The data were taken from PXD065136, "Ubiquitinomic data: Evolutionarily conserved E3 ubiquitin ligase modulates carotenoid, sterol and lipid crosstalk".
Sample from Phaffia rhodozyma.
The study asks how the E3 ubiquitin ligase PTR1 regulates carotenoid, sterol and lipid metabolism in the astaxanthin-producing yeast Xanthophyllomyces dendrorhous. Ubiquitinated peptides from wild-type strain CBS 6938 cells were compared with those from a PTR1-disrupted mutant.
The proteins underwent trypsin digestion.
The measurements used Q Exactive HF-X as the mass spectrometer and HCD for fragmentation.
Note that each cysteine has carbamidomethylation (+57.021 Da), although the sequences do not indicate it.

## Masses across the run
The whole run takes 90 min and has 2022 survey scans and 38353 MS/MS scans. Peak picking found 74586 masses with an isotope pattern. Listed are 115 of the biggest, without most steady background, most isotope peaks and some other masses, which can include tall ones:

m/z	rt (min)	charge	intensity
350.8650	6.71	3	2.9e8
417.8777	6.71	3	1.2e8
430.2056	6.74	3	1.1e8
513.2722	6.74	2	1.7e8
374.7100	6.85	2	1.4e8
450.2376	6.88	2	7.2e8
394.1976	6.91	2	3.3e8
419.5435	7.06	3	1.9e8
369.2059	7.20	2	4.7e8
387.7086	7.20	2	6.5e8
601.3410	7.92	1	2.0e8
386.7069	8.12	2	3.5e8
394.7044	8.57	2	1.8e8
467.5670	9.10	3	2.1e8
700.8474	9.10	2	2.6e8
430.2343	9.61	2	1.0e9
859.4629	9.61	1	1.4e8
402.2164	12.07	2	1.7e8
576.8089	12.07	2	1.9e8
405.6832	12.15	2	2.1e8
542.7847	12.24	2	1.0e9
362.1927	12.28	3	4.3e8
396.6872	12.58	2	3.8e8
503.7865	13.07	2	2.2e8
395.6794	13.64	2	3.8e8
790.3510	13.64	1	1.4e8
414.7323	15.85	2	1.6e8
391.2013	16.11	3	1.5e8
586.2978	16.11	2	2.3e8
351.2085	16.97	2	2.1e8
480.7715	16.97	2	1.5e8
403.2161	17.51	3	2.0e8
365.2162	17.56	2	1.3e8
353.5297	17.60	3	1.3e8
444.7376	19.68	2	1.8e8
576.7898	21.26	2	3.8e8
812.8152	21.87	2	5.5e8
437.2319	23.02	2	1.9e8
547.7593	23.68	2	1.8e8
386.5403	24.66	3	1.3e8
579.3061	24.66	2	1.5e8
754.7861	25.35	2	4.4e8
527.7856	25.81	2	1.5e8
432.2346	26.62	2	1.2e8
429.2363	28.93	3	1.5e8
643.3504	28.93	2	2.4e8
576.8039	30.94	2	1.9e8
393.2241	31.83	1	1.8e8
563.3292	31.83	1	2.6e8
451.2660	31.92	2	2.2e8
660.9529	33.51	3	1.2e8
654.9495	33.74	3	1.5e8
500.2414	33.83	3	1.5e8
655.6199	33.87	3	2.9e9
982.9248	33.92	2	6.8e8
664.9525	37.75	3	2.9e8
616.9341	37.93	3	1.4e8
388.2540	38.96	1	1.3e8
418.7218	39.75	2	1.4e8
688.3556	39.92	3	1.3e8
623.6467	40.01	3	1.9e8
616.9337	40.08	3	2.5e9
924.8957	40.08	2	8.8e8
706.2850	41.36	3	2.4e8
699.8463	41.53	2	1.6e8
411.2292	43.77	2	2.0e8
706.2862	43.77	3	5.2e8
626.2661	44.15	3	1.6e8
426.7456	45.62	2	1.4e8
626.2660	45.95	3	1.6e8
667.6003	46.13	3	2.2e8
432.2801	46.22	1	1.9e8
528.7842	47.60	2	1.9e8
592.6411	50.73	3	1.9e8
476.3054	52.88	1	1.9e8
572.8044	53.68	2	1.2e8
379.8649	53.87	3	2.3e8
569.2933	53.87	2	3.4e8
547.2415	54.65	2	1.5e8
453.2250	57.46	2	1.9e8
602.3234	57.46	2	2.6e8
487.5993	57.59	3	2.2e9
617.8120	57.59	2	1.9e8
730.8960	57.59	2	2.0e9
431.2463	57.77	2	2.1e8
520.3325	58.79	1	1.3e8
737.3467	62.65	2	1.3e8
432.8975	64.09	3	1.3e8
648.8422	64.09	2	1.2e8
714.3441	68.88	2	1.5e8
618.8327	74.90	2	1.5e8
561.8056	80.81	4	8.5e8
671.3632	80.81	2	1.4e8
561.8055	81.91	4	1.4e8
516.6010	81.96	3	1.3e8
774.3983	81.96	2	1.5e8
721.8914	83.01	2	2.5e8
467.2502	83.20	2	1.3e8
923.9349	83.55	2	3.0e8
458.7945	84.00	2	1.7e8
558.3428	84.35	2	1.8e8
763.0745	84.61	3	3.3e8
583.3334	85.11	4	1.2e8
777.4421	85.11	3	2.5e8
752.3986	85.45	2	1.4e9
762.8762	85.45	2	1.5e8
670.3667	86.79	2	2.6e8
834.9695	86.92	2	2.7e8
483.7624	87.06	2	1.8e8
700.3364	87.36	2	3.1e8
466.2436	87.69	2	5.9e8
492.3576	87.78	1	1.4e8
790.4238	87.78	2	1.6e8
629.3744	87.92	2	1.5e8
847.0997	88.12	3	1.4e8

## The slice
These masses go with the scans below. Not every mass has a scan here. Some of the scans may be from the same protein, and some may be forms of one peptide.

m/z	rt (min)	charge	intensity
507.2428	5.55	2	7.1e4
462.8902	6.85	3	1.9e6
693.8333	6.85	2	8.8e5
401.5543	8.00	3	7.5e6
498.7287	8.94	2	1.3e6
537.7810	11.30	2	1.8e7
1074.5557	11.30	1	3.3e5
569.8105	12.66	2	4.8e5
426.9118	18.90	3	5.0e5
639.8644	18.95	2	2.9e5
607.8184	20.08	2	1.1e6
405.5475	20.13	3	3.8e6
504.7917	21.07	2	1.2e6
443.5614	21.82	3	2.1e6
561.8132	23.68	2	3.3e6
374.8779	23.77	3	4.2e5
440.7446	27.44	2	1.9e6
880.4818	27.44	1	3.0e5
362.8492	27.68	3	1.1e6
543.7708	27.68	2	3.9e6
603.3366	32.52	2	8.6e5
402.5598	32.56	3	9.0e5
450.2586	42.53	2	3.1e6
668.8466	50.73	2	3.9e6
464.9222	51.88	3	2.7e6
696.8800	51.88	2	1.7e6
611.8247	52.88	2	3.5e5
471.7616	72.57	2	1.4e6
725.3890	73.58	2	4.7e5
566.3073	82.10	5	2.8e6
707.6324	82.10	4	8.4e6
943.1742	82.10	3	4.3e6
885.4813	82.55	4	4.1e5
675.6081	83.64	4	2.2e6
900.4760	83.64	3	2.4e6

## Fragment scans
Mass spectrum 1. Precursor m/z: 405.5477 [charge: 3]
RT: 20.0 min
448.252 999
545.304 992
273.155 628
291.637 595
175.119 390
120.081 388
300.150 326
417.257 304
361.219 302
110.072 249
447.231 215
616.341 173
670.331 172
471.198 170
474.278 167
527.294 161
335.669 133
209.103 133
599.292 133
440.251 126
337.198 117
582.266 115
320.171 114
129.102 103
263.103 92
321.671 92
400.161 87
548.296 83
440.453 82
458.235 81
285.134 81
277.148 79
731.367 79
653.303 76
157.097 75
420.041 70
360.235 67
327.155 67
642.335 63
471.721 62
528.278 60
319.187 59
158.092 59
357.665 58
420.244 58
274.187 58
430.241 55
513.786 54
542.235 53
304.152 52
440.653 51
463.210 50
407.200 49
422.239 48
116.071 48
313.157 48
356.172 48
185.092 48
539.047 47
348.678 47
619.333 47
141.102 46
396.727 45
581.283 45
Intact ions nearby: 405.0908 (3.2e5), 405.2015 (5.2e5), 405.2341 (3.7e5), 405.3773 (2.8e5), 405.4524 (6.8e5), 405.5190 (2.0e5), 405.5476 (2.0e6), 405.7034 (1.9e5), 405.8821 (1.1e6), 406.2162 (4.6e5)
Top candidate: KAHFDAPSSVR (confidence 99%)
Protein: Ribosomal protein l24 (A0A0F7SYS0, Phaffia rhodozyma)
Fragment annotation:
110.07 imm. H
120.08 imm. F
157.10 internal PS-CO
158.09 y1-NH3
175.12 y1
185.09 internal PS
209.10 internal AH
263.10 internal FD
273.16 y5^2
274.19 y2
285.13 internal HF
291.64 b5-NH3^2
300.15 b5^2
319.19 b3-H2O
320.17 b3-NH3
327.16 b6-NH3^2
335.67 b6^2
337.20 b3
356.17 internal AHF
361.22 y3
400.16 internal HFD
430.24 y4-H2O
448.25 y4
471.20 internal AHFD
527.29 y5-H2O
528.28 y5-NH3
545.30 y5
581.28 b5-H2O
582.27 b5-NH3
599.29 b5
616.34 y6
642.34 a6
653.30 b6-NH3
670.33 b6
731.37 y7

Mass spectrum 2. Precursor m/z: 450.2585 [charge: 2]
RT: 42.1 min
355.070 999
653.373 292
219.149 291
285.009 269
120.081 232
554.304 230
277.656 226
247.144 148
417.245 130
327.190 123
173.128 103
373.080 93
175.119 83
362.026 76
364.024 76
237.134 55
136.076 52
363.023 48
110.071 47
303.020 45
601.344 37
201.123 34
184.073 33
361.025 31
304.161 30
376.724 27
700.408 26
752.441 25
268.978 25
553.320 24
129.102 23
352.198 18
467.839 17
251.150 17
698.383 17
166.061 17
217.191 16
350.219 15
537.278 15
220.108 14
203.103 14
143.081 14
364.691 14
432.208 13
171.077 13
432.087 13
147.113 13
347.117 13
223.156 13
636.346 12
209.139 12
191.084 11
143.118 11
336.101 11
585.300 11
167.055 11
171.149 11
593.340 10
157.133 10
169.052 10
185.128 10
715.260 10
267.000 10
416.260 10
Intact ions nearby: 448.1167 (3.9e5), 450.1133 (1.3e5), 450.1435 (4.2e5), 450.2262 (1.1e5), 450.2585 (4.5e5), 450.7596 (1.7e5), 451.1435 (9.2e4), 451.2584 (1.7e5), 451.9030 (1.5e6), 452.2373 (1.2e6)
Top candidate: FVVHIER (confidence 99%)
Protein: Ribosomal protein l24 (A0A0F7SYS0, Phaffia rhodozyma)
Fragment annotation:
110.07 imm. H
120.08 imm. F
175.12 y1
209.14 internal VH-CO
219.15 a2
223.16 internal HI-CO
237.13 internal VH
247.14 b2
251.15 internal HI
277.66 y4^2
304.16 y2
327.19 y5^2
350.22 internal VHI
376.72 y6^2
417.25 y3
537.28 y4-NH3
554.30 y4
636.35 y5-NH3
653.37 y5
752.44 y6

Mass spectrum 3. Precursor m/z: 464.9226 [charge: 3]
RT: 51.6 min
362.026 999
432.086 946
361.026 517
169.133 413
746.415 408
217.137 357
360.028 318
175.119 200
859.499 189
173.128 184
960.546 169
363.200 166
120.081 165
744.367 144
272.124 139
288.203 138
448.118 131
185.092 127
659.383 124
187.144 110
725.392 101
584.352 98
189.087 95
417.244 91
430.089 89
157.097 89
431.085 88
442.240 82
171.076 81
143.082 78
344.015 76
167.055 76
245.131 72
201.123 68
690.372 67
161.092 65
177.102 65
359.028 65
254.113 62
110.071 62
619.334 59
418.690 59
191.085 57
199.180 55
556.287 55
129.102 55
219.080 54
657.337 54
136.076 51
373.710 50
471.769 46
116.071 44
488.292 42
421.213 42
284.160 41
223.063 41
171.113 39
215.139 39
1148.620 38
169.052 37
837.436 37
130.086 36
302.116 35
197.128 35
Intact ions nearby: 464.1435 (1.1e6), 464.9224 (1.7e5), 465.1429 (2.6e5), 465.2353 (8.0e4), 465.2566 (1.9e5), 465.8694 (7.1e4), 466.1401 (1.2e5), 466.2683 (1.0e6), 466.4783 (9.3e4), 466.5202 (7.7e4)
Top candidate: IMSTTLSK(gg)ELR (confidence 99%)
Protein: Ribosomal protein l24 (A0A0F7SYS0, Phaffia rhodozyma)
Fragment annotation:
175.12 y1
217.14 a2
245.13 b2
288.20 y2
373.71 y5^2
417.24 y3
471.77 y7-H2O^2
659.38 y4
746.42 y5
859.50 y6
960.55 y7
1148.62 y9

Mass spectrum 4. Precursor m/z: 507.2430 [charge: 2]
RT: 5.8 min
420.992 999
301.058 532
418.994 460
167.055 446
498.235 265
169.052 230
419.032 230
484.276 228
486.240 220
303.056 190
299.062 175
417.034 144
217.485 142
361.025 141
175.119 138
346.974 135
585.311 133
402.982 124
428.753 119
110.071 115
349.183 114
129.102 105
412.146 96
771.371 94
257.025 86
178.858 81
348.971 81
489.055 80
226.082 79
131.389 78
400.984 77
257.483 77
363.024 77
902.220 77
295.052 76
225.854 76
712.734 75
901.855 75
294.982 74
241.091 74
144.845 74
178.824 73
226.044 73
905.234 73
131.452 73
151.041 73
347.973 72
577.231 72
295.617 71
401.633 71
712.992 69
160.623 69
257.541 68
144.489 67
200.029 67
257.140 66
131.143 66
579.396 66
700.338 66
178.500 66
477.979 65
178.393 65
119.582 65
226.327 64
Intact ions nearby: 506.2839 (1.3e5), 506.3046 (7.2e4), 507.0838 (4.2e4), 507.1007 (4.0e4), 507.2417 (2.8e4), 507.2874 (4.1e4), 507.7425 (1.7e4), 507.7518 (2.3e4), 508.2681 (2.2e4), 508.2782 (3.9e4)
Top candidate: QNADVHSSR (confidence 99%)
Protein: Ribosomal protein l24 (A0A0F7SYS0, Phaffia rhodozyma)
Fragment annotation:
110.07 imm. H
175.12 y1
226.08 b2-NH3
349.18 y3
412.15 b4-NH3
486.24 y4
498.24 p-H2O^2
585.31 y5
700.34 y6
771.37 y7

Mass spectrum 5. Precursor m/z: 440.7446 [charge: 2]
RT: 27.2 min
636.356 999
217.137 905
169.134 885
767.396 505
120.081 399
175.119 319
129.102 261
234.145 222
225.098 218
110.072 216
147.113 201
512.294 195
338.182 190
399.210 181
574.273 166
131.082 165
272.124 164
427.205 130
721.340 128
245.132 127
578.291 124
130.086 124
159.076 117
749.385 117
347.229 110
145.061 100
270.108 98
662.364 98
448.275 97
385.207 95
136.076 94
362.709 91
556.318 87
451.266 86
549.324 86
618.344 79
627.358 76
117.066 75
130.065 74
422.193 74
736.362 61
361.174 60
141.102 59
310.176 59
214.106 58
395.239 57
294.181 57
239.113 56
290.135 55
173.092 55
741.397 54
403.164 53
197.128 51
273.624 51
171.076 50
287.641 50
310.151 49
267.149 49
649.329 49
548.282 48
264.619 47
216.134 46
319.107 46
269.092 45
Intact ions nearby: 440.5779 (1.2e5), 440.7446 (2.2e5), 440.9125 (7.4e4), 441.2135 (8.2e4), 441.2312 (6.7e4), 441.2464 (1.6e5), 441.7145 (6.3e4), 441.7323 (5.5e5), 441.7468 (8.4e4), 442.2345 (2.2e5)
Relative to scan 3, this peptide measures about 512.27 Da lighter. The peaks in common include that scan's b2. Moved by the same mass: that scan's y4 to 147.11 (y1 here), y5 to 234.15 (y2 here), y6 to 347.23 (y3 here), y7 to 448.28 (y4 here), y9 to 636.36 (y6 here).
Top candidate: IMSTTLSK (confidence 99%)
Protein: Ribosomal protein l24 (A0A0F7SYS0, Phaffia rhodozyma)
Fragment annotation:
129.10 y1-H2O
130.09 y1-NH3
147.11 y1
216.13 y2-H2O
217.14 a2
234.15 y2
245.13 b2
272.12 internal STT-H2O
290.14 internal STT
347.23 y3
448.28 y4
549.32 y5
618.34 y6-H2O
636.36 y6
749.39 y7-H2O
767.40 y7

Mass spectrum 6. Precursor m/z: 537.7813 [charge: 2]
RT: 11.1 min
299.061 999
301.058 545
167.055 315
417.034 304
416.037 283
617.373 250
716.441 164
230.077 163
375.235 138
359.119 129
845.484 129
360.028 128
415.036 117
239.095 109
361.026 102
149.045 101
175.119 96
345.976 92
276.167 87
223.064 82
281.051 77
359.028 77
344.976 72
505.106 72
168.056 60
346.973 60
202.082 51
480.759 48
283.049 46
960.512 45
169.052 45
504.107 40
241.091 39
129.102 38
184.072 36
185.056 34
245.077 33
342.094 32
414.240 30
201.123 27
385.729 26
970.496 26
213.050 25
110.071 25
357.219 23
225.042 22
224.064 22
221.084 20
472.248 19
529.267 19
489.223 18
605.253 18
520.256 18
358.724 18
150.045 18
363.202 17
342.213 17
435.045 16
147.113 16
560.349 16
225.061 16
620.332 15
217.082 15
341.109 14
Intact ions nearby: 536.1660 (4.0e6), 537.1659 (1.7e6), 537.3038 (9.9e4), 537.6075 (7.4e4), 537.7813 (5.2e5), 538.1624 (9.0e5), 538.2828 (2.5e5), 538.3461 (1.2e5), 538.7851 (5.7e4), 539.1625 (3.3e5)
Top candidate: NDEVK(gg)VTR (confidence 99%)
Protein: Ribosomal protein l24 (A0A0F7SYS0, Phaffia rhodozyma)
Fragment annotation:
175.12 y1
202.08 a2
213.05 b2-NH3
230.08 b2
276.17 y2
341.11 b3-H2O
342.09 b3-NH3
358.72 y5^2
359.12 b3
375.24 y3
414.24 y6-H2O^2
472.25 y7-NH3^2
480.76 y7^2
529.27 p-NH3^2
617.37 y4
716.44 y5
845.48 y6
960.51 y7

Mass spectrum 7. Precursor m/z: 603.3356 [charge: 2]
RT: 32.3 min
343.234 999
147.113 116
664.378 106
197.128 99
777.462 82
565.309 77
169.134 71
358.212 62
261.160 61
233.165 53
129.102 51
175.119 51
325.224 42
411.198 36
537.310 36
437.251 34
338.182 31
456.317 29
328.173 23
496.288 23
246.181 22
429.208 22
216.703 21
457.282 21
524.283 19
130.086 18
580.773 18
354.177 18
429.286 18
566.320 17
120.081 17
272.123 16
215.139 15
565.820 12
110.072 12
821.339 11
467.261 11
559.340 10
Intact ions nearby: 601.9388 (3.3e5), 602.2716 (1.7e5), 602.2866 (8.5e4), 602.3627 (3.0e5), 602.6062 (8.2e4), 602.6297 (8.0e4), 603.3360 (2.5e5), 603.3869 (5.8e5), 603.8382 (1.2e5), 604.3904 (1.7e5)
Top candidate: EGK(gg)IVQVYR (confidence 99%)
Protein: Ribosomal protein l24 (A0A0F7SYS0, Phaffia rhodozyma)
Fragment annotation:
175.12 y1
338.18 y2
411.20 b3-H2O
429.21 b3
437.25 y3
524.28 b4-H2O
565.31 y4
664.38 y5
777.46 y6

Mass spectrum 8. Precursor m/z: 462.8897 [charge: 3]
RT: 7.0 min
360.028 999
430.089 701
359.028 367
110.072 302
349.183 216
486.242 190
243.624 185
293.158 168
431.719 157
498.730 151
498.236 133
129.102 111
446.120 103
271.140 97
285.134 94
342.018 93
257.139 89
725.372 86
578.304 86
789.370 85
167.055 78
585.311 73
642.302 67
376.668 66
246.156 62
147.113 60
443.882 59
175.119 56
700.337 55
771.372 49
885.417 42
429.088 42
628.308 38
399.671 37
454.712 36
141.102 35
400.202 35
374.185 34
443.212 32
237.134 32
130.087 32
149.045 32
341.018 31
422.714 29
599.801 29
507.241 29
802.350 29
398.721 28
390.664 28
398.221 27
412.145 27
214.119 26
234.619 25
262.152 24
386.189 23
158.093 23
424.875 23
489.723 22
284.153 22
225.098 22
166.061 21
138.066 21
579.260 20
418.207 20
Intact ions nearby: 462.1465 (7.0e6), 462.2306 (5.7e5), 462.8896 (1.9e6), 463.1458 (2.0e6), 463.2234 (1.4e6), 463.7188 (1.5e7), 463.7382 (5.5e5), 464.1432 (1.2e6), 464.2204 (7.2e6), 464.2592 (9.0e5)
Compared with scan 4, this peptide measures about 373.18 Da heavier. The peaks in common include scan 4's y1, y3, y4, y5, y6 and y7.
Top candidate: MK(gg)QNADVHSSR (confidence 99%)
Protein: Ribosomal protein l24 (A0A0F7SYS0, Phaffia rhodozyma)
Fragment annotation:
110.07 imm. H
158.09 y1-NH3
175.12 y1
234.62 y4-H2O^2
243.62 y4^2
262.15 y2
284.15 y5-H2O^2
293.16 y5^2
349.18 y3
374.19 b2
386.19 y7^2
443.21 y8^2
486.24 y4
498.24 y9-H2O^2
498.73 y9-NH3^2
507.24 y9^2
585.31 y5
628.31 y10^2
700.34 y6
771.37 y7
802.35 b6
885.42 y8

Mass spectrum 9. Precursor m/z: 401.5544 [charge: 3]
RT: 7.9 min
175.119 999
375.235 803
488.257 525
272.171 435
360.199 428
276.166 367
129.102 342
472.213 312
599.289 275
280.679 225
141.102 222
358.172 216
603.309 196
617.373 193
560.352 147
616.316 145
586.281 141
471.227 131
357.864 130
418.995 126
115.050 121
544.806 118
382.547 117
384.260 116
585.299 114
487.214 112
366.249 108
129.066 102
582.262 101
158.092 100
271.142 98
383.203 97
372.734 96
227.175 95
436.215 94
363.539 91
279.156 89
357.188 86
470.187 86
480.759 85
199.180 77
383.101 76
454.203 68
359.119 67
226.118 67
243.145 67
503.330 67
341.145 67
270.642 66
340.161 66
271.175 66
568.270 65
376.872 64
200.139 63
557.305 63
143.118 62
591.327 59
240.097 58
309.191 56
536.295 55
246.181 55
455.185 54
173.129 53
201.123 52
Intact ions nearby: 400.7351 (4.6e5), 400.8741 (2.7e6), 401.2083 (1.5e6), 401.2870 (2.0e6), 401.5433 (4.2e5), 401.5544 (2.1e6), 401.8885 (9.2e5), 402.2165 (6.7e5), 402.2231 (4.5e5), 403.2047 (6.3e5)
Against scan 6, the neutral mass is about 128.09 Da heavier. Shared peaks include scan 6's y1, y2, y3, y4 and y7^2. Shifted by that mass: scan 6's b2 to 358.17 (b3 here), b3 to 487.21 (b4 here).
Top candidate: KNDEVK(gg)VTR (confidence 99%)
Protein: Ribosomal protein l24 (A0A0F7SYS0, Phaffia rhodozyma)
Fragment annotation:
158.09 y1-NH3
175.12 y1
226.12 b2-NH3
243.15 b2
276.17 y2
309.19 y4^2
340.16 b3-H2O
341.15 b3-NH3
358.17 b3
359.12 internal NDE
375.24 y3
470.19 b4-NH3
480.76 y7^2
487.21 b4
568.27 b5-H2O
586.28 b5
617.37 y4

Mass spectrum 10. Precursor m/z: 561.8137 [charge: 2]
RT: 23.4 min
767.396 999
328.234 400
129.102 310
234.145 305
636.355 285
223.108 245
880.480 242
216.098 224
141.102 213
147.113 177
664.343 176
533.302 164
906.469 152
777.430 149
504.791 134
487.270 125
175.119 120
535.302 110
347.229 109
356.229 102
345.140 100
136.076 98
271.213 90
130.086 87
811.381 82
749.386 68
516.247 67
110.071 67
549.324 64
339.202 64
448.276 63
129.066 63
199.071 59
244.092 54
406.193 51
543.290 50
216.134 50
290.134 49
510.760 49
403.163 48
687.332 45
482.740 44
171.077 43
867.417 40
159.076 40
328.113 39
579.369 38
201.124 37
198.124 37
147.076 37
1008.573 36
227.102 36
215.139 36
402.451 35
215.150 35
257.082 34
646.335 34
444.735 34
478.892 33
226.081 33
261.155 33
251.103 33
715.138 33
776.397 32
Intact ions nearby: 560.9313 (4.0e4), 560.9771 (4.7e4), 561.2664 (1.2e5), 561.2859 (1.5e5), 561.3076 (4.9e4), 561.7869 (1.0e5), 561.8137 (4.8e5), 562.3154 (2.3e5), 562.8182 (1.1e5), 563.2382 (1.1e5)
Relative to scan 5, the neutral mass is about 242.14 Da heavier. Shared peaks include scan 5's y1, y2, y3, y4, y5, y6 and y7. Shifted by that mass: that scan's b2 to 487.27 (b3 here).
Top candidate: K(gg)IMSTTLSK (confidence 99%)
Protein: Ribosomal protein l24 (A0A0F7SYS0, Phaffia rhodozyma)
Fragment annotation:
129.10 y1-H2O
130.09 y1-NH3
147.11 y1
201.12 internal LS
215.14 internal TL
215.15 a1
216.13 y2-H2O
234.15 y2
290.13 internal STT
328.23 a2
339.20 b2-NH3
347.23 y3
356.23 b2
448.28 y4
487.27 b3
549.32 y5
636.36 y6
749.39 y7-H2O
767.40 y7
776.40 b6
880.48 y8

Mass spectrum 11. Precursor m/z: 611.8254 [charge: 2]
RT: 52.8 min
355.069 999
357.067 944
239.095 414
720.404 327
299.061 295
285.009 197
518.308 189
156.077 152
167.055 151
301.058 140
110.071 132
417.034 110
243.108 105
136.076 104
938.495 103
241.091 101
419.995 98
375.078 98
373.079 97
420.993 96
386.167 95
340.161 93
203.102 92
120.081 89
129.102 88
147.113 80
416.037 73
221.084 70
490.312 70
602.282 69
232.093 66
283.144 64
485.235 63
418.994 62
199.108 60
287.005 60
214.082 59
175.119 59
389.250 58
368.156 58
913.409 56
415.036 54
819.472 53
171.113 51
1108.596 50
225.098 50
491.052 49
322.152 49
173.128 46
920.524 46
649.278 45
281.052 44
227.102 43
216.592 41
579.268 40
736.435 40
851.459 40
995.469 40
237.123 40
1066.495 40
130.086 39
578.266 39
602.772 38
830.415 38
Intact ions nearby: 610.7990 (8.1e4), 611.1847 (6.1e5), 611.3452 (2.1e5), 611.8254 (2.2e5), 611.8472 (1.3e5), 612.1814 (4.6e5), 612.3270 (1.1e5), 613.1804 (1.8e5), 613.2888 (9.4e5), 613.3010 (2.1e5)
Top candidate: SSGATVPIGIHPS (confidence 90%)
Protein: Ribosomal protein l24 (A0A0F7SYS0, Phaffia rhodozyma)
Fragment annotation:
110.07 imm. H
203.10 y2
214.08 b3-H2O
232.09 b3
322.15 y3-H2O
340.16 y3
386.17 b5-H2O
485.24 b6-H2O
720.40 y7
819.47 y8
920.52 y9

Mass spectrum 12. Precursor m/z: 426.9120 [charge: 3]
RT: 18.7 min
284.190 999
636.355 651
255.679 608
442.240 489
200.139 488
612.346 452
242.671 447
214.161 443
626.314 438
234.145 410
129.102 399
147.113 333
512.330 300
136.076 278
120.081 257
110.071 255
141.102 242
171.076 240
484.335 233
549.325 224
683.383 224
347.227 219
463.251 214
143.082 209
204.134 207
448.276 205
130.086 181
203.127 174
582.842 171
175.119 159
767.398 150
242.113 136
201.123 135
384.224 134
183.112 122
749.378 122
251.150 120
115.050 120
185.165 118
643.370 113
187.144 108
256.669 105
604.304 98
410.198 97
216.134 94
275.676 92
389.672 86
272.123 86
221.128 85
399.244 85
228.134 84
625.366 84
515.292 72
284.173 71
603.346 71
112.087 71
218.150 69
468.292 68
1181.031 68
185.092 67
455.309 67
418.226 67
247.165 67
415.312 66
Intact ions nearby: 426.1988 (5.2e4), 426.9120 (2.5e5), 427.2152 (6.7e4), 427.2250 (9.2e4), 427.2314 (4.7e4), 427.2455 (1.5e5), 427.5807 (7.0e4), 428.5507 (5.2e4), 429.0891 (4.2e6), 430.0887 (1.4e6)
Against scan 10, the neutral mass is about 156.10 Da heavier. Recurring here: scan 10's y1, y2, y3, y4, y5, y6 and y7. Moved by the same mass: scan 10's b2 to 512.33 (b3 here), b3 to 643.37 (b4 here).
Top candidate: RK(gg)IMSTTLSK (confidence 99%)
Protein: Ribosomal protein l24 (A0A0F7SYS0, Phaffia rhodozyma)
Fragment annotation:
112.09 imm. R-NH3
129.10 y1-H2O
130.09 y1-NH3
147.11 y1
216.13 y2-H2O
234.15 y2
256.67 b3^2
347.23 y3
399.24 b2
448.28 y4
484.34 a3
512.33 b3
549.33 y5
636.36 y6
643.37 b4
749.38 y7-H2O
767.40 y7

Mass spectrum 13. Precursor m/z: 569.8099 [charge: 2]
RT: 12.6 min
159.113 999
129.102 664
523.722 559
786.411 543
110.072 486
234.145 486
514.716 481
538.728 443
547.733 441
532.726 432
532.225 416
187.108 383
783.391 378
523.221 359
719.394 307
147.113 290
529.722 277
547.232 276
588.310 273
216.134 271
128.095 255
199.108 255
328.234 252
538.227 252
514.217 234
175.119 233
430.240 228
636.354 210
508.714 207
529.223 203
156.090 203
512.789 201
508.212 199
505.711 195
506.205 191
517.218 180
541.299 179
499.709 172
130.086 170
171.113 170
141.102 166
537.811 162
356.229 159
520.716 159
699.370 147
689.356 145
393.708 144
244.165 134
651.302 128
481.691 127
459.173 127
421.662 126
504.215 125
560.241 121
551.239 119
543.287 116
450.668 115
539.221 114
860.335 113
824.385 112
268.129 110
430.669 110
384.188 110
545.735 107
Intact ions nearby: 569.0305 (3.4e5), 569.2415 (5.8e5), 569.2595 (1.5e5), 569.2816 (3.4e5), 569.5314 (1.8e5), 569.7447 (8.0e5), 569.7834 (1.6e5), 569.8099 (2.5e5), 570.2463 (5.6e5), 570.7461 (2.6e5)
Against scan 10, this peptide measures about 15.99 Da heavier. Recurring here: that scan's b2, y1, y2 and y6. Shifted by that mass: that scan's y7 to 783.39.
Top candidate: K(gg)IM(ox)STTLSK (confidence 90%)
Protein: Ribosomal protein l24 (A0A0F7SYS0, Phaffia rhodozyma)
Fragment annotation:
129.10 y1-H2O
130.09 y1-NH3
147.11 y1
216.13 y2-H2O
234.15 y2
328.23 a2
356.23 b2
537.81 p-CH4SO^2
636.35 y6
719.39 y7-CH4SO
783.39 y7

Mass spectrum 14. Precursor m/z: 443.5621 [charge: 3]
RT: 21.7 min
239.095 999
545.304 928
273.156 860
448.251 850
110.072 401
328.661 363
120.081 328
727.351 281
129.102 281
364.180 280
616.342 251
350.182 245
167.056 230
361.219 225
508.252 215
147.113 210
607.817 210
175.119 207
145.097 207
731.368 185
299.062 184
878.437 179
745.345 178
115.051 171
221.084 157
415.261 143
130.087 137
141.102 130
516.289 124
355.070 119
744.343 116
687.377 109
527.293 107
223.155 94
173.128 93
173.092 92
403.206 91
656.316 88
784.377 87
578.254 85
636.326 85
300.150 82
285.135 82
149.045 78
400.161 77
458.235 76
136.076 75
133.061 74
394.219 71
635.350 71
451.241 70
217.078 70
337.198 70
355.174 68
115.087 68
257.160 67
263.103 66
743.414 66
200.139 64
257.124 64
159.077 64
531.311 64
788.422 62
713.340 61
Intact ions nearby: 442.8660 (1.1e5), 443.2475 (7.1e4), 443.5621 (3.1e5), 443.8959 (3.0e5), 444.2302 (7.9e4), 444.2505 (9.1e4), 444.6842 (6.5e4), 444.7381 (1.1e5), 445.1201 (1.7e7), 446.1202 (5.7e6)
Relative to scan 1, the neutral mass is about 114.04 Da heavier. The peaks in common include scan 1's y1, y3, y4, y5, y5^2, y6 and y7. Shifted by that mass: scan 1's b3 to 451.24, b5 to 713.34, b6 to 784.38.
Top candidate: K(gg)AHFDAPSSVR (confidence 99%)
Protein: Ribosomal protein l24 (A0A0F7SYS0, Phaffia rhodozyma)
Fragment annotation:
110.07 imm. H
120.08 imm. F
175.12 y1
257.16 y2-NH3
263.10 internal FD
273.16 y5^2
285.14 internal HF
361.22 y3
400.16 internal HFD
448.25 y4
451.24 b3
508.25 y9^2
527.29 y5-H2O
545.30 y5
616.34 y6
713.34 b5
731.37 y7
784.38 b6
878.44 y8

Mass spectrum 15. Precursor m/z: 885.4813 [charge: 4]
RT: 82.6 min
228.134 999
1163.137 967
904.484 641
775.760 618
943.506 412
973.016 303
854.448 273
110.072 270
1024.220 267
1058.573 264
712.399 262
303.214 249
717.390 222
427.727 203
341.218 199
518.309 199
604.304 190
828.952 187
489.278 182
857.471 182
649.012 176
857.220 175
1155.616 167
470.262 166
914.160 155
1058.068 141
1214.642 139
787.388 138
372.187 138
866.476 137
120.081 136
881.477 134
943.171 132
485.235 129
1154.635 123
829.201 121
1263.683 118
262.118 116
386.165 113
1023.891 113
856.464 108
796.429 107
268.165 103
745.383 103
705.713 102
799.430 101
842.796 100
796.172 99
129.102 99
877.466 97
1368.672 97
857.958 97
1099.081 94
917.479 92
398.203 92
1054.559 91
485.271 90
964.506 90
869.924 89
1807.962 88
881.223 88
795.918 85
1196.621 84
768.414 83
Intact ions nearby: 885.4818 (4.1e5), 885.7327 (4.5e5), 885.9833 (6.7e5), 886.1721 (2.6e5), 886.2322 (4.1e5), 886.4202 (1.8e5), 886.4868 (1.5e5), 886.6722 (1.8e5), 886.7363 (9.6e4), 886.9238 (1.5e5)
Top candidate: LNIEK(gg)SSGATVPIGIHPSNLQITSLHLDADRK (confidence 99%)
Protein: Ribosomal protein l24 (A0A0F7SYS0, Phaffia rhodozyma)
Fragment annotation:
110.07 imm. H
129.10 y1-H2O
228.13 b2
268.17 internal PIG
303.21 y2
341.22 b3
372.19 internal EK(gg)
427.73 y7^2
470.26 b4
485.27 internal IEK(gg)
489.28 y4
518.31 internal PIGIH
604.30 y5
649.01 y17^3
705.71 y19^3
712.40 b5
717.39 y6
775.76 y21^3
799.43 b6
854.45 y7
857.47 b16-H2O^2
857.96 b16-NH3^2
866.48 b16^2
881.22 p-NH3^4
881.48 p-NH3^4 iso1
904.48 y16^2
914.16 y26^3
943.17 y27^3
943.51 y27^3 iso1
964.51 y17-NH3^2
973.02 y17^2
1023.89 y28^3
1024.22 y28^3 iso1
1054.56 y9
1058.07 y19^2
1058.57 y19^2 iso1
1154.64 y21-NH3^2
1155.62 y10
1163.14 y21^2
1196.62 b11-H2O
1214.64 b11
1807.96 y16

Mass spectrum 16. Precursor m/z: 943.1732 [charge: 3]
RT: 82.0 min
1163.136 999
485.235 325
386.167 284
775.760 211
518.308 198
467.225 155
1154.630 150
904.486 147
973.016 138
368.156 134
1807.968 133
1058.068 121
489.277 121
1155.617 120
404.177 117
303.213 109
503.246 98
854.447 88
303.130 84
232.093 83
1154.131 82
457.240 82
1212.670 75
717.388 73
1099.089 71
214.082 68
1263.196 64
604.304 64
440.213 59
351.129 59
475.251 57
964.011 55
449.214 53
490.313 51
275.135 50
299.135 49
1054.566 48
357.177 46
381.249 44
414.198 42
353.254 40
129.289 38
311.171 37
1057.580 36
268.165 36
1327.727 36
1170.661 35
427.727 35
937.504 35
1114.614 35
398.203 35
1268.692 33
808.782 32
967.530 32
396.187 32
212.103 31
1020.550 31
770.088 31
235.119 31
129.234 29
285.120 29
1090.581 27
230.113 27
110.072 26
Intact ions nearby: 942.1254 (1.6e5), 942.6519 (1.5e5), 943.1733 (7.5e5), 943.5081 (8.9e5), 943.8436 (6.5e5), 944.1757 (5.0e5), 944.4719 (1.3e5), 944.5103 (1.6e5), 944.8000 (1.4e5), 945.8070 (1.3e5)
Relative to scan 15, the neutral mass is about 711.40 Da lighter. The peaks in common include that scan's y7^2, y9, y10, y16, y16^2, y17^2, y19^2 and y21^2. Moved by the same mass: that scan's b11 to 503.25 (b6 here).
Top candidate: SSGATVPIGIHPSNLQITSLHLDADRK (confidence 99%)
Protein: Ribosomal protein l24 (A0A0F7SYS0, Phaffia rhodozyma)
Fragment annotation:
110.07 imm. H
212.10 internal GAT-H2O
214.08 b3-H2O
230.11 internal GAT
232.09 b3
235.12 internal HP
268.17 internal PIG
275.14 a4
285.12 b4-H2O
299.14 internal PSN
303.13 b4
303.21 y2
381.25 internal PIGI
386.17 b5-H2O
404.18 b5
427.73 y7^2
475.25 a6
485.24 b6-H2O
489.28 y4
503.25 b6
518.31 internal PIGIH
604.30 y5
717.39 y6
854.45 y7
904.49 y16^2
937.50 p-NH3^3
964.01 y17-H2O^2
967.53 y8
973.02 y17^2
1020.55 b11
1054.57 y9
1058.07 y19^2
1114.61 y20^2
1154.13 y21-H2O^2
1154.63 y21-NH3^2
1155.62 y10
1163.14 y21^2
1212.67 y22^2
1263.20 y23^2
1268.69 y11
1807.97 y16

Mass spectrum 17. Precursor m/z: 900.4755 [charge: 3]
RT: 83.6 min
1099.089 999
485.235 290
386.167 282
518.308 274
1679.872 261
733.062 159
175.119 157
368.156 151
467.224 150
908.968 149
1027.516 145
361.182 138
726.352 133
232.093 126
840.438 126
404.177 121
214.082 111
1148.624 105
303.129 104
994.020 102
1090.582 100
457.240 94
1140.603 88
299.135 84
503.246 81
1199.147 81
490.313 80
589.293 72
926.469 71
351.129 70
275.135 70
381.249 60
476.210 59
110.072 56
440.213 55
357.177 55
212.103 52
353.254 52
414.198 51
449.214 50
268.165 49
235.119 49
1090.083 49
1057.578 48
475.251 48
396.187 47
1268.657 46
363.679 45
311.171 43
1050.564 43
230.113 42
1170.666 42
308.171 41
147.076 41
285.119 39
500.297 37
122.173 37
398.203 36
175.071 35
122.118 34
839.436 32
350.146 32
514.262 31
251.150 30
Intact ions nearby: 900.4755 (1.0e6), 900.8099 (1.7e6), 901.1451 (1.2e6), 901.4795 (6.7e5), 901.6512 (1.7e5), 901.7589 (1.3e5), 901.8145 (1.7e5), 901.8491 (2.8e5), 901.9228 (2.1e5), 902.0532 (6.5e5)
Against scan 16, this peptide measures about 128.09 Da lighter. Shared peaks include that scan's b3, b4, b5 and b6. Shifted by that mass: that scan's y2 to 175.12 (y1 here), y4 to 361.18 (y3 here), y5 to 476.21 (y4 here), y6 to 589.29 (y5 here), y7 to 726.35 (y6 here).
Top candidate: SSGATVPIGIHPSNLQITSLHLDADR (confidence 99%)
Protein: Ribosomal protein l24 (A0A0F7SYS0, Phaffia rhodozyma)
Fragment annotation:
110.07 imm. H
147.08 a2
175.07 b2
175.12 y1
212.10 internal GAT-H2O
214.08 b3-H2O
230.11 internal GAT
232.09 b3
235.12 internal HP
251.15 internal IH
268.17 internal PIG
275.14 a4
285.12 b4-H2O
299.14 internal PSN
303.13 b4
308.17 internal GIH
361.18 y3
363.68 y6^2
381.25 internal PIGI
386.17 b5-H2O
404.18 b5
475.25 a6
476.21 y4
485.24 b6-H2O
503.25 b6
514.26 y9^2
518.31 internal PIGIH
589.29 y5
726.35 y6
839.44 y7
840.44 y15^2
908.97 y16^2
926.47 y8
994.02 y18^2
1027.52 y9
1050.56 y19^2
1090.08 y20-H2O^2
1090.58 y20-NH3^2
1099.09 y20^2
1140.60 y10
1148.62 y21^2
1199.15 y22^2
1268.66 y11
1679.87 y15

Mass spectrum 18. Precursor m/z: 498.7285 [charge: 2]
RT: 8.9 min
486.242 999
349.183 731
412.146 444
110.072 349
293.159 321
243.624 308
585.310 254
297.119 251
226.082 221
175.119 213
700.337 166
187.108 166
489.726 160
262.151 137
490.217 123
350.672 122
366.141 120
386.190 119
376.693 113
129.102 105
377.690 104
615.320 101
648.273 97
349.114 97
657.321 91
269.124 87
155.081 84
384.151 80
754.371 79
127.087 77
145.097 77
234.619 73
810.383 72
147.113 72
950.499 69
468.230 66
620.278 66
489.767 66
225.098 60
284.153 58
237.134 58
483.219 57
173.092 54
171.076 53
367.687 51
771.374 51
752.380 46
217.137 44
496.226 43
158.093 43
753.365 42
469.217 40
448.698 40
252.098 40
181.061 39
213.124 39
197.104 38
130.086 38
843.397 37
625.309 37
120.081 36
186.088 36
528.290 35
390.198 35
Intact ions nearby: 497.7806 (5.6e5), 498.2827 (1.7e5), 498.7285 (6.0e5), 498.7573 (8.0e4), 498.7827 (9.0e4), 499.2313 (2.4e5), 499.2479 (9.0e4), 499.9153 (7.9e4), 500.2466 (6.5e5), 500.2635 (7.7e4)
Against scan 4, this peptide measures about 17.03 Da lighter. Shared peaks include that scan's y1, y3, y4, y5, y6 and y7.
Top candidate: (pyro)-QNADVHSSR (confidence 99%)
Protein: Ribosomal protein l24 (A0A0F7SYS0, Phaffia rhodozyma)
Fragment annotation:
110.07 imm. H
158.09 y1-NH3
175.12 y1
186.09 internal NA
197.10 internal HS-CO
225.10 internal HS
226.08 b2
234.62 y4-H2O^2
237.13 internal VH
243.62 y4^2
262.15 y2
269.12 a3
284.15 y5-H2O^2
293.16 y5^2
297.12 b3
349.18 y3
350.67 y6^2
384.15 a4
386.19 y7^2
412.15 b4
468.23 y4-H2O
469.22 y4-NH3
486.24 y4
489.73 p-H2O^2
490.22 p-NH3^2
585.31 y5
620.28 a6
648.27 b6
700.34 y6
753.37 y7-H2O
771.37 y7

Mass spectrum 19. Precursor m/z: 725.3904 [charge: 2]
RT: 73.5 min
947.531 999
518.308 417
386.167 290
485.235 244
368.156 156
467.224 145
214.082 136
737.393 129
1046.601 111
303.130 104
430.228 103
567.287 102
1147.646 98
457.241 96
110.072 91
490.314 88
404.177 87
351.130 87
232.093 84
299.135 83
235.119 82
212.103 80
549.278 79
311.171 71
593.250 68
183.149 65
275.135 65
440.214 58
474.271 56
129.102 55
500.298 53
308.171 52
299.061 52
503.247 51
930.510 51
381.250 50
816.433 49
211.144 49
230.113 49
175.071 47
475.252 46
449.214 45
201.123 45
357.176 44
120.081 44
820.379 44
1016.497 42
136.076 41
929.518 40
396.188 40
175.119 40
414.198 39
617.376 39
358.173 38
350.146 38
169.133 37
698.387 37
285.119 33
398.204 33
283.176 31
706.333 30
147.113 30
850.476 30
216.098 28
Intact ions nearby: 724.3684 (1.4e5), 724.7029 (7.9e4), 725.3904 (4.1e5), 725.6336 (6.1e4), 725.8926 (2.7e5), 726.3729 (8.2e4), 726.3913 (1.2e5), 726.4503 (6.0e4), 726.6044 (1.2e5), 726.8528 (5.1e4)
Relative to scan 11, this peptide measures about 227.13 Da heavier. Recurring here: that scan's b3. Moved by the same mass: scan 11's y2 to 430.23 (y4 here), y3 to 567.29 (y5 here), y7 to 947.53 (y9 here), y8 to 1046.60 (y10 here), y9 to 1147.65 (y11 here).
Top candidate: SSGATVPIGIHPSNL (confidence 99%)
Protein: Ribosomal protein l24 (A0A0F7SYS0, Phaffia rhodozyma)
Fragment annotation:
110.07 imm. H
175.07 b2
183.15 internal PI-CO
201.12 internal TV
211.14 internal PI
212.10 internal GAT-H2O
214.08 b3-H2O
216.10 internal SGA
230.11 internal GAT
232.09 b3
235.12 internal HP
275.14 a4
285.12 b4-H2O
299.14 internal PSN
303.13 b4
308.17 internal GIH
381.25 internal PIGI
386.17 b5-H2O
404.18 b5
430.23 y4
474.27 y9^2
475.25 a6
485.24 b6-H2O
503.25 b6
518.31 internal PIGIH
549.28 y5-H2O
567.29 y5
737.39 y7
850.48 y8
929.52 y9-H2O
930.51 y9-NH3
947.53 y9
1046.60 y10
1147.65 y11

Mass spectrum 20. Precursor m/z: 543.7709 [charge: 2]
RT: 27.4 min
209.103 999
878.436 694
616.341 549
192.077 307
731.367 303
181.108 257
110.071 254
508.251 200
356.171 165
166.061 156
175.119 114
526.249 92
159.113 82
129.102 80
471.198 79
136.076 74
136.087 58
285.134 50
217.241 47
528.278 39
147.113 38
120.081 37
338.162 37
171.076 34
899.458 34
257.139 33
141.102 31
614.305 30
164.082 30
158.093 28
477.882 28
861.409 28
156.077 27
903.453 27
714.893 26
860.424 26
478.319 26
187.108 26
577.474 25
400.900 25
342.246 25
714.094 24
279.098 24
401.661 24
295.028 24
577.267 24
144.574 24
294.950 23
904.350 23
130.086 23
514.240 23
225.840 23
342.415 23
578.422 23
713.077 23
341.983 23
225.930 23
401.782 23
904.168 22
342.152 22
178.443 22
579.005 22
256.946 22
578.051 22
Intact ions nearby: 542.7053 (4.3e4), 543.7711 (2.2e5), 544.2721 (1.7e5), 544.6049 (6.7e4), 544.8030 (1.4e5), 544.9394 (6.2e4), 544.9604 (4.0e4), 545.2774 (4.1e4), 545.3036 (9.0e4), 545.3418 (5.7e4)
Against scan 1, this peptide measures about 128.09 Da lighter. Recurring here: scan 1's y1, y6 and y7. Shifted by that mass: that scan's b3 to 209.10 (b2 here), b5 to 471.20 (b4 here).
Top candidate: AHFDAPSSVR (confidence 90%)
Protein: Ribosomal protein l24 (A0A0F7SYS0, Phaffia rhodozyma)
Fragment annotation:
110.07 imm. H
120.08 imm. F
158.09 y1-NH3
159.11 internal SV-CO
175.12 y1
181.11 a2
187.11 internal SV
209.10 b2
257.14 internal HF-CO
285.13 internal HF
338.16 b3-H2O
356.17 b3
471.20 b4
508.25 y9^2
528.28 y5-NH3
616.34 y6
731.37 y7
860.42 y8-H2O
861.41 y8-NH3
878.44 y8

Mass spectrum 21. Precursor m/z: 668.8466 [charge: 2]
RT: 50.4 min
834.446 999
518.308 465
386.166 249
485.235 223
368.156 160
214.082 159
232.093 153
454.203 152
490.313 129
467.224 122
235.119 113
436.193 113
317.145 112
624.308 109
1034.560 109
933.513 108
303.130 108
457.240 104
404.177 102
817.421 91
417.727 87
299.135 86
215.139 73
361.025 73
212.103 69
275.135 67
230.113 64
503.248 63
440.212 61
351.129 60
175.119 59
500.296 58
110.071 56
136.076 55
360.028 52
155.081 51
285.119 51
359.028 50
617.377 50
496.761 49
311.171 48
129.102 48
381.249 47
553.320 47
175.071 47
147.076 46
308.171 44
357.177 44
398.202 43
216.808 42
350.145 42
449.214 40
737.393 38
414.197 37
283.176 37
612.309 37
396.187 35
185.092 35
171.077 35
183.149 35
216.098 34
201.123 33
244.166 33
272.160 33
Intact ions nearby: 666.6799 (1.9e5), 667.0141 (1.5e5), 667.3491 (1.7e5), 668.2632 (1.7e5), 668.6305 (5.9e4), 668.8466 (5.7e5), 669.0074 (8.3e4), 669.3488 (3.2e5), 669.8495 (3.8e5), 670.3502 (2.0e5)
Against scan 19, this peptide measures about 113.09 Da lighter. The peaks in common include that scan's b2, b3, b4, b5 and b6. Shifted by that mass: that scan's y4 to 317.15 (y3 here), y5 to 454.20 (y4 here), y7 to 624.31 (y6 here), y8 to 737.39 (y7 here), y9 to 834.45 (y8 here).
Top candidate: SSGATVPIGIHPSN (confidence 98%)
Protein: Ribosomal protein l24 (A0A0F7SYS0, Phaffia rhodozyma)
Fragment annotation:
110.07 imm. H
147.08 a2
175.07 b2
185.09 internal PS
201.12 internal TV
212.10 internal GAT-H2O
214.08 b3-H2O
216.10 internal SGA
230.11 internal GAT
232.09 b3
235.12 internal HP
272.16 internal ATV
275.14 a4
285.12 b4-H2O
299.14 y3-H2O
303.13 b4
308.17 internal GIH
317.15 y3
381.25 internal PIGI
386.17 b5-H2O
404.18 b5
417.73 y8^2
436.19 y4-H2O
454.20 y4
485.24 b6-H2O
503.25 b6
518.31 internal PIGIH
624.31 y6
737.39 y7
817.42 y8-NH3
834.45 y8
933.51 y9
1034.56 y10

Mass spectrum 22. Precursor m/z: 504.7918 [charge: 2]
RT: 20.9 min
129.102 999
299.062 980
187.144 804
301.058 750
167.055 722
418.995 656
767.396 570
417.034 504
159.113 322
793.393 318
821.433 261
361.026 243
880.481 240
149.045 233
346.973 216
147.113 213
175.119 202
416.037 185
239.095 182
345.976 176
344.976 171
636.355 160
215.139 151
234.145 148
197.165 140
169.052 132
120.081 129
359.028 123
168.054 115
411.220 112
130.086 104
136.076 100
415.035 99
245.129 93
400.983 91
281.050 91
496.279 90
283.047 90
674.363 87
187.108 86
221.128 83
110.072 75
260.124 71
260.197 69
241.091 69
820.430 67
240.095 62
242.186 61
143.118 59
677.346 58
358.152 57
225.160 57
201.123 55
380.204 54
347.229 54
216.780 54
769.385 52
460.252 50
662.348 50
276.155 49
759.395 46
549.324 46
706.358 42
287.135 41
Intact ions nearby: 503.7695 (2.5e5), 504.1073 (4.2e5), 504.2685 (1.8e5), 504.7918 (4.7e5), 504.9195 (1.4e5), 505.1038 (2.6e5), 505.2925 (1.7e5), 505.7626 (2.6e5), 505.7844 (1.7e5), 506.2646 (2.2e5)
Compared with scan 10, the neutral mass is about 114.04 Da lighter. The peaks in common include scan 10's y1, y2, y3, y5, y6, y7 and y8. Moved by the same mass: that scan's b2 to 242.19, b6 to 662.35.
Top candidate: KIMSTTLSK (confidence 90%)
Protein: Ribosomal protein l24 (A0A0F7SYS0, Phaffia rhodozyma)
Fragment annotation:
129.10 y1-H2O
130.09 y1-NH3
147.11 y1
225.16 b2-NH3
234.15 y2
242.19 b2
347.23 y3
496.28 p-NH3^2
549.32 y5
636.36 y6
662.35 b6
767.40 y7
880.48 y8

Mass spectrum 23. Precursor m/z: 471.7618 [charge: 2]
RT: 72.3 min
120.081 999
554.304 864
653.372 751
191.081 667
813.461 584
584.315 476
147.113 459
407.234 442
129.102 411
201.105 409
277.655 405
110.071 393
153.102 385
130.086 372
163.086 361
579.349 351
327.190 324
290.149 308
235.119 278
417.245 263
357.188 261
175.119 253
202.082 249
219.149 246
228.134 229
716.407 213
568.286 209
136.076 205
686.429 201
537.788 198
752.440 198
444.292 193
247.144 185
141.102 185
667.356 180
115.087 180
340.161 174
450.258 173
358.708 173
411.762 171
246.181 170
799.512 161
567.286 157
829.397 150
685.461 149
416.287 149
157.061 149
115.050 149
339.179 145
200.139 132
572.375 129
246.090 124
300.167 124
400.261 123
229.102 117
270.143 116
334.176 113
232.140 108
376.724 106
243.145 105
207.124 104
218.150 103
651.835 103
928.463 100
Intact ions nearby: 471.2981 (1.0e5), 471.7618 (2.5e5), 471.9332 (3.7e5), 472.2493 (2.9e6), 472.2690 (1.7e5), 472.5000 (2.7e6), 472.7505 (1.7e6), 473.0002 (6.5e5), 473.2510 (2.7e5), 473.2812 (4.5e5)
Compared with scan 2, this peptide measures about 43.01 Da heavier. Shared peaks include that scan's y1, y3, y4, y4^2, y5, y5^2, y6 and y6^2. Shifted by that mass: that scan's b2 to 290.15.
Top candidate: (carb)-FVVHIER (confidence 85%); or other (confidence 15%)
Protein: Ribosomal protein l24 (A0A0F7SYS0, Phaffia rhodozyma)
Fragment annotation:
110.07 imm. H
120.08 imm. F
163.09 a1
175.12 y1
191.08 b1
277.66 y4^2
290.15 b2
327.19 y5^2
376.72 y6^2
417.25 y3
554.30 y4
653.37 y5
752.44 y6

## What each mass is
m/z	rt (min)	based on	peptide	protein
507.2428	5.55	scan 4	QNADVHSSR	Ribosomal protein l24 (A0A0F7SYS0)
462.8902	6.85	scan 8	MK(gg)QNADVHSSR	Ribosomal protein l24 (A0A0F7SYS0)
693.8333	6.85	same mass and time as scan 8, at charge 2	MK(gg)QNADVHSSR	Ribosomal protein l24 (A0A0F7SYS0)
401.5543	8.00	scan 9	KNDEVK(gg)VTR	Ribosomal protein l24 (A0A0F7SYS0)
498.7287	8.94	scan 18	(pyro)-QNADVHSSR	Ribosomal protein l24 (A0A0F7SYS0)
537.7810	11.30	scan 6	NDEVK(gg)VTR	Ribosomal protein l24 (A0A0F7SYS0)
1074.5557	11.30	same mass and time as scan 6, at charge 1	NDEVK(gg)VTR	Ribosomal protein l24 (A0A0F7SYS0)
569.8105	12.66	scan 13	K(gg)IM(ox)STTLSK	Ribosomal protein l24 (A0A0F7SYS0)
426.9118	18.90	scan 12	RK(gg)IMSTTLSK	Ribosomal protein l24 (A0A0F7SYS0)
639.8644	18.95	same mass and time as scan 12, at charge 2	RK(gg)IMSTTLSK	Ribosomal protein l24 (A0A0F7SYS0)
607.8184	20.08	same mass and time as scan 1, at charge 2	KAHFDAPSSVR	Ribosomal protein l24 (A0A0F7SYS0)
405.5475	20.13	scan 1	KAHFDAPSSVR	Ribosomal protein l24 (A0A0F7SYS0)
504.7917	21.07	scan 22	KIMSTTLSK	Ribosomal protein l24 (A0A0F7SYS0)
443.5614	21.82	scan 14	K(gg)AHFDAPSSVR	Ribosomal protein l24 (A0A0F7SYS0)
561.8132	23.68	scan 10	K(gg)IMSTTLSK	Ribosomal protein l24 (A0A0F7SYS0)
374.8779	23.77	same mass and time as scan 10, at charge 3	K(gg)IMSTTLSK	Ribosomal protein l24 (A0A0F7SYS0)
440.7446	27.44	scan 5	IMSTTLSK	Ribosomal protein l24 (A0A0F7SYS0)
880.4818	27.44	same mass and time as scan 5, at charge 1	IMSTTLSK	Ribosomal protein l24 (A0A0F7SYS0)
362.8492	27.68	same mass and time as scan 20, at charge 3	AHFDAPSSVR	Ribosomal protein l24 (A0A0F7SYS0)
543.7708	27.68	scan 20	AHFDAPSSVR	Ribosomal protein l24 (A0A0F7SYS0)
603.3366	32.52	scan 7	EGK(gg)IVQVYR	Ribosomal protein l24 (A0A0F7SYS0)
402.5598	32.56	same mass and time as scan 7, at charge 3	EGK(gg)IVQVYR	Ribosomal protein l24 (A0A0F7SYS0)
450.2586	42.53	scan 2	FVVHIER	Ribosomal protein l24 (A0A0F7SYS0)
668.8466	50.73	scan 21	SSGATVPIGIHPSN	Ribosomal protein l24 (A0A0F7SYS0)
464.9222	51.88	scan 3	IMSTTLSK(gg)ELR	Ribosomal protein l24 (A0A0F7SYS0)
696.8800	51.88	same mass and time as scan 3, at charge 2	IMSTTLSK(gg)ELR	Ribosomal protein l24 (A0A0F7SYS0)
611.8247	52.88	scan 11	SSGATVPIGIHPS	Ribosomal protein l24 (A0A0F7SYS0)
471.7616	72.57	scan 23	(carb)-FVVHIER	Ribosomal protein l24 (A0A0F7SYS0)
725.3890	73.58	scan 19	SSGATVPIGIHPSNL	Ribosomal protein l24 (A0A0F7SYS0)
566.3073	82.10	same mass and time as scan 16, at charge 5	SSGATVPIGIHPSNLQITSLHLDADRK	Ribosomal protein l24 (A0A0F7SYS0)
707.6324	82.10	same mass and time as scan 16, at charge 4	SSGATVPIGIHPSNLQITSLHLDADRK	Ribosomal protein l24 (A0A0F7SYS0)
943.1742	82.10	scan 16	SSGATVPIGIHPSNLQITSLHLDADRK	Ribosomal protein l24 (A0A0F7SYS0)
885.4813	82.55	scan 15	LNIEK(gg)SSGATVPIGIHPSNLQITSLHLDADRK	Ribosomal protein l24 (A0A0F7SYS0)
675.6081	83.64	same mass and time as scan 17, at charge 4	SSGATVPIGIHPSNLQITSLHLDADR	Ribosomal protein l24 (A0A0F7SYS0)
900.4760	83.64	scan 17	SSGATVPIGIHPSNLQITSLHLDADR	Ribosomal protein l24 (A0A0F7SYS0)

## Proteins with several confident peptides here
- Scans 1, 2, 3, 4, 5, 6, 7, 8, 9, 10, 11, 12, 13, 14, 15, 16, 17, 18, 19, 20, 21, 22 and 23: 18 peptides of Ribosomal protein l24 (A0A0F7SYS0, Phaffia rhodozyma). These scans cover residues 1-11, 16-39, 51-59, 66-74 and 77-115 of its 135 residues.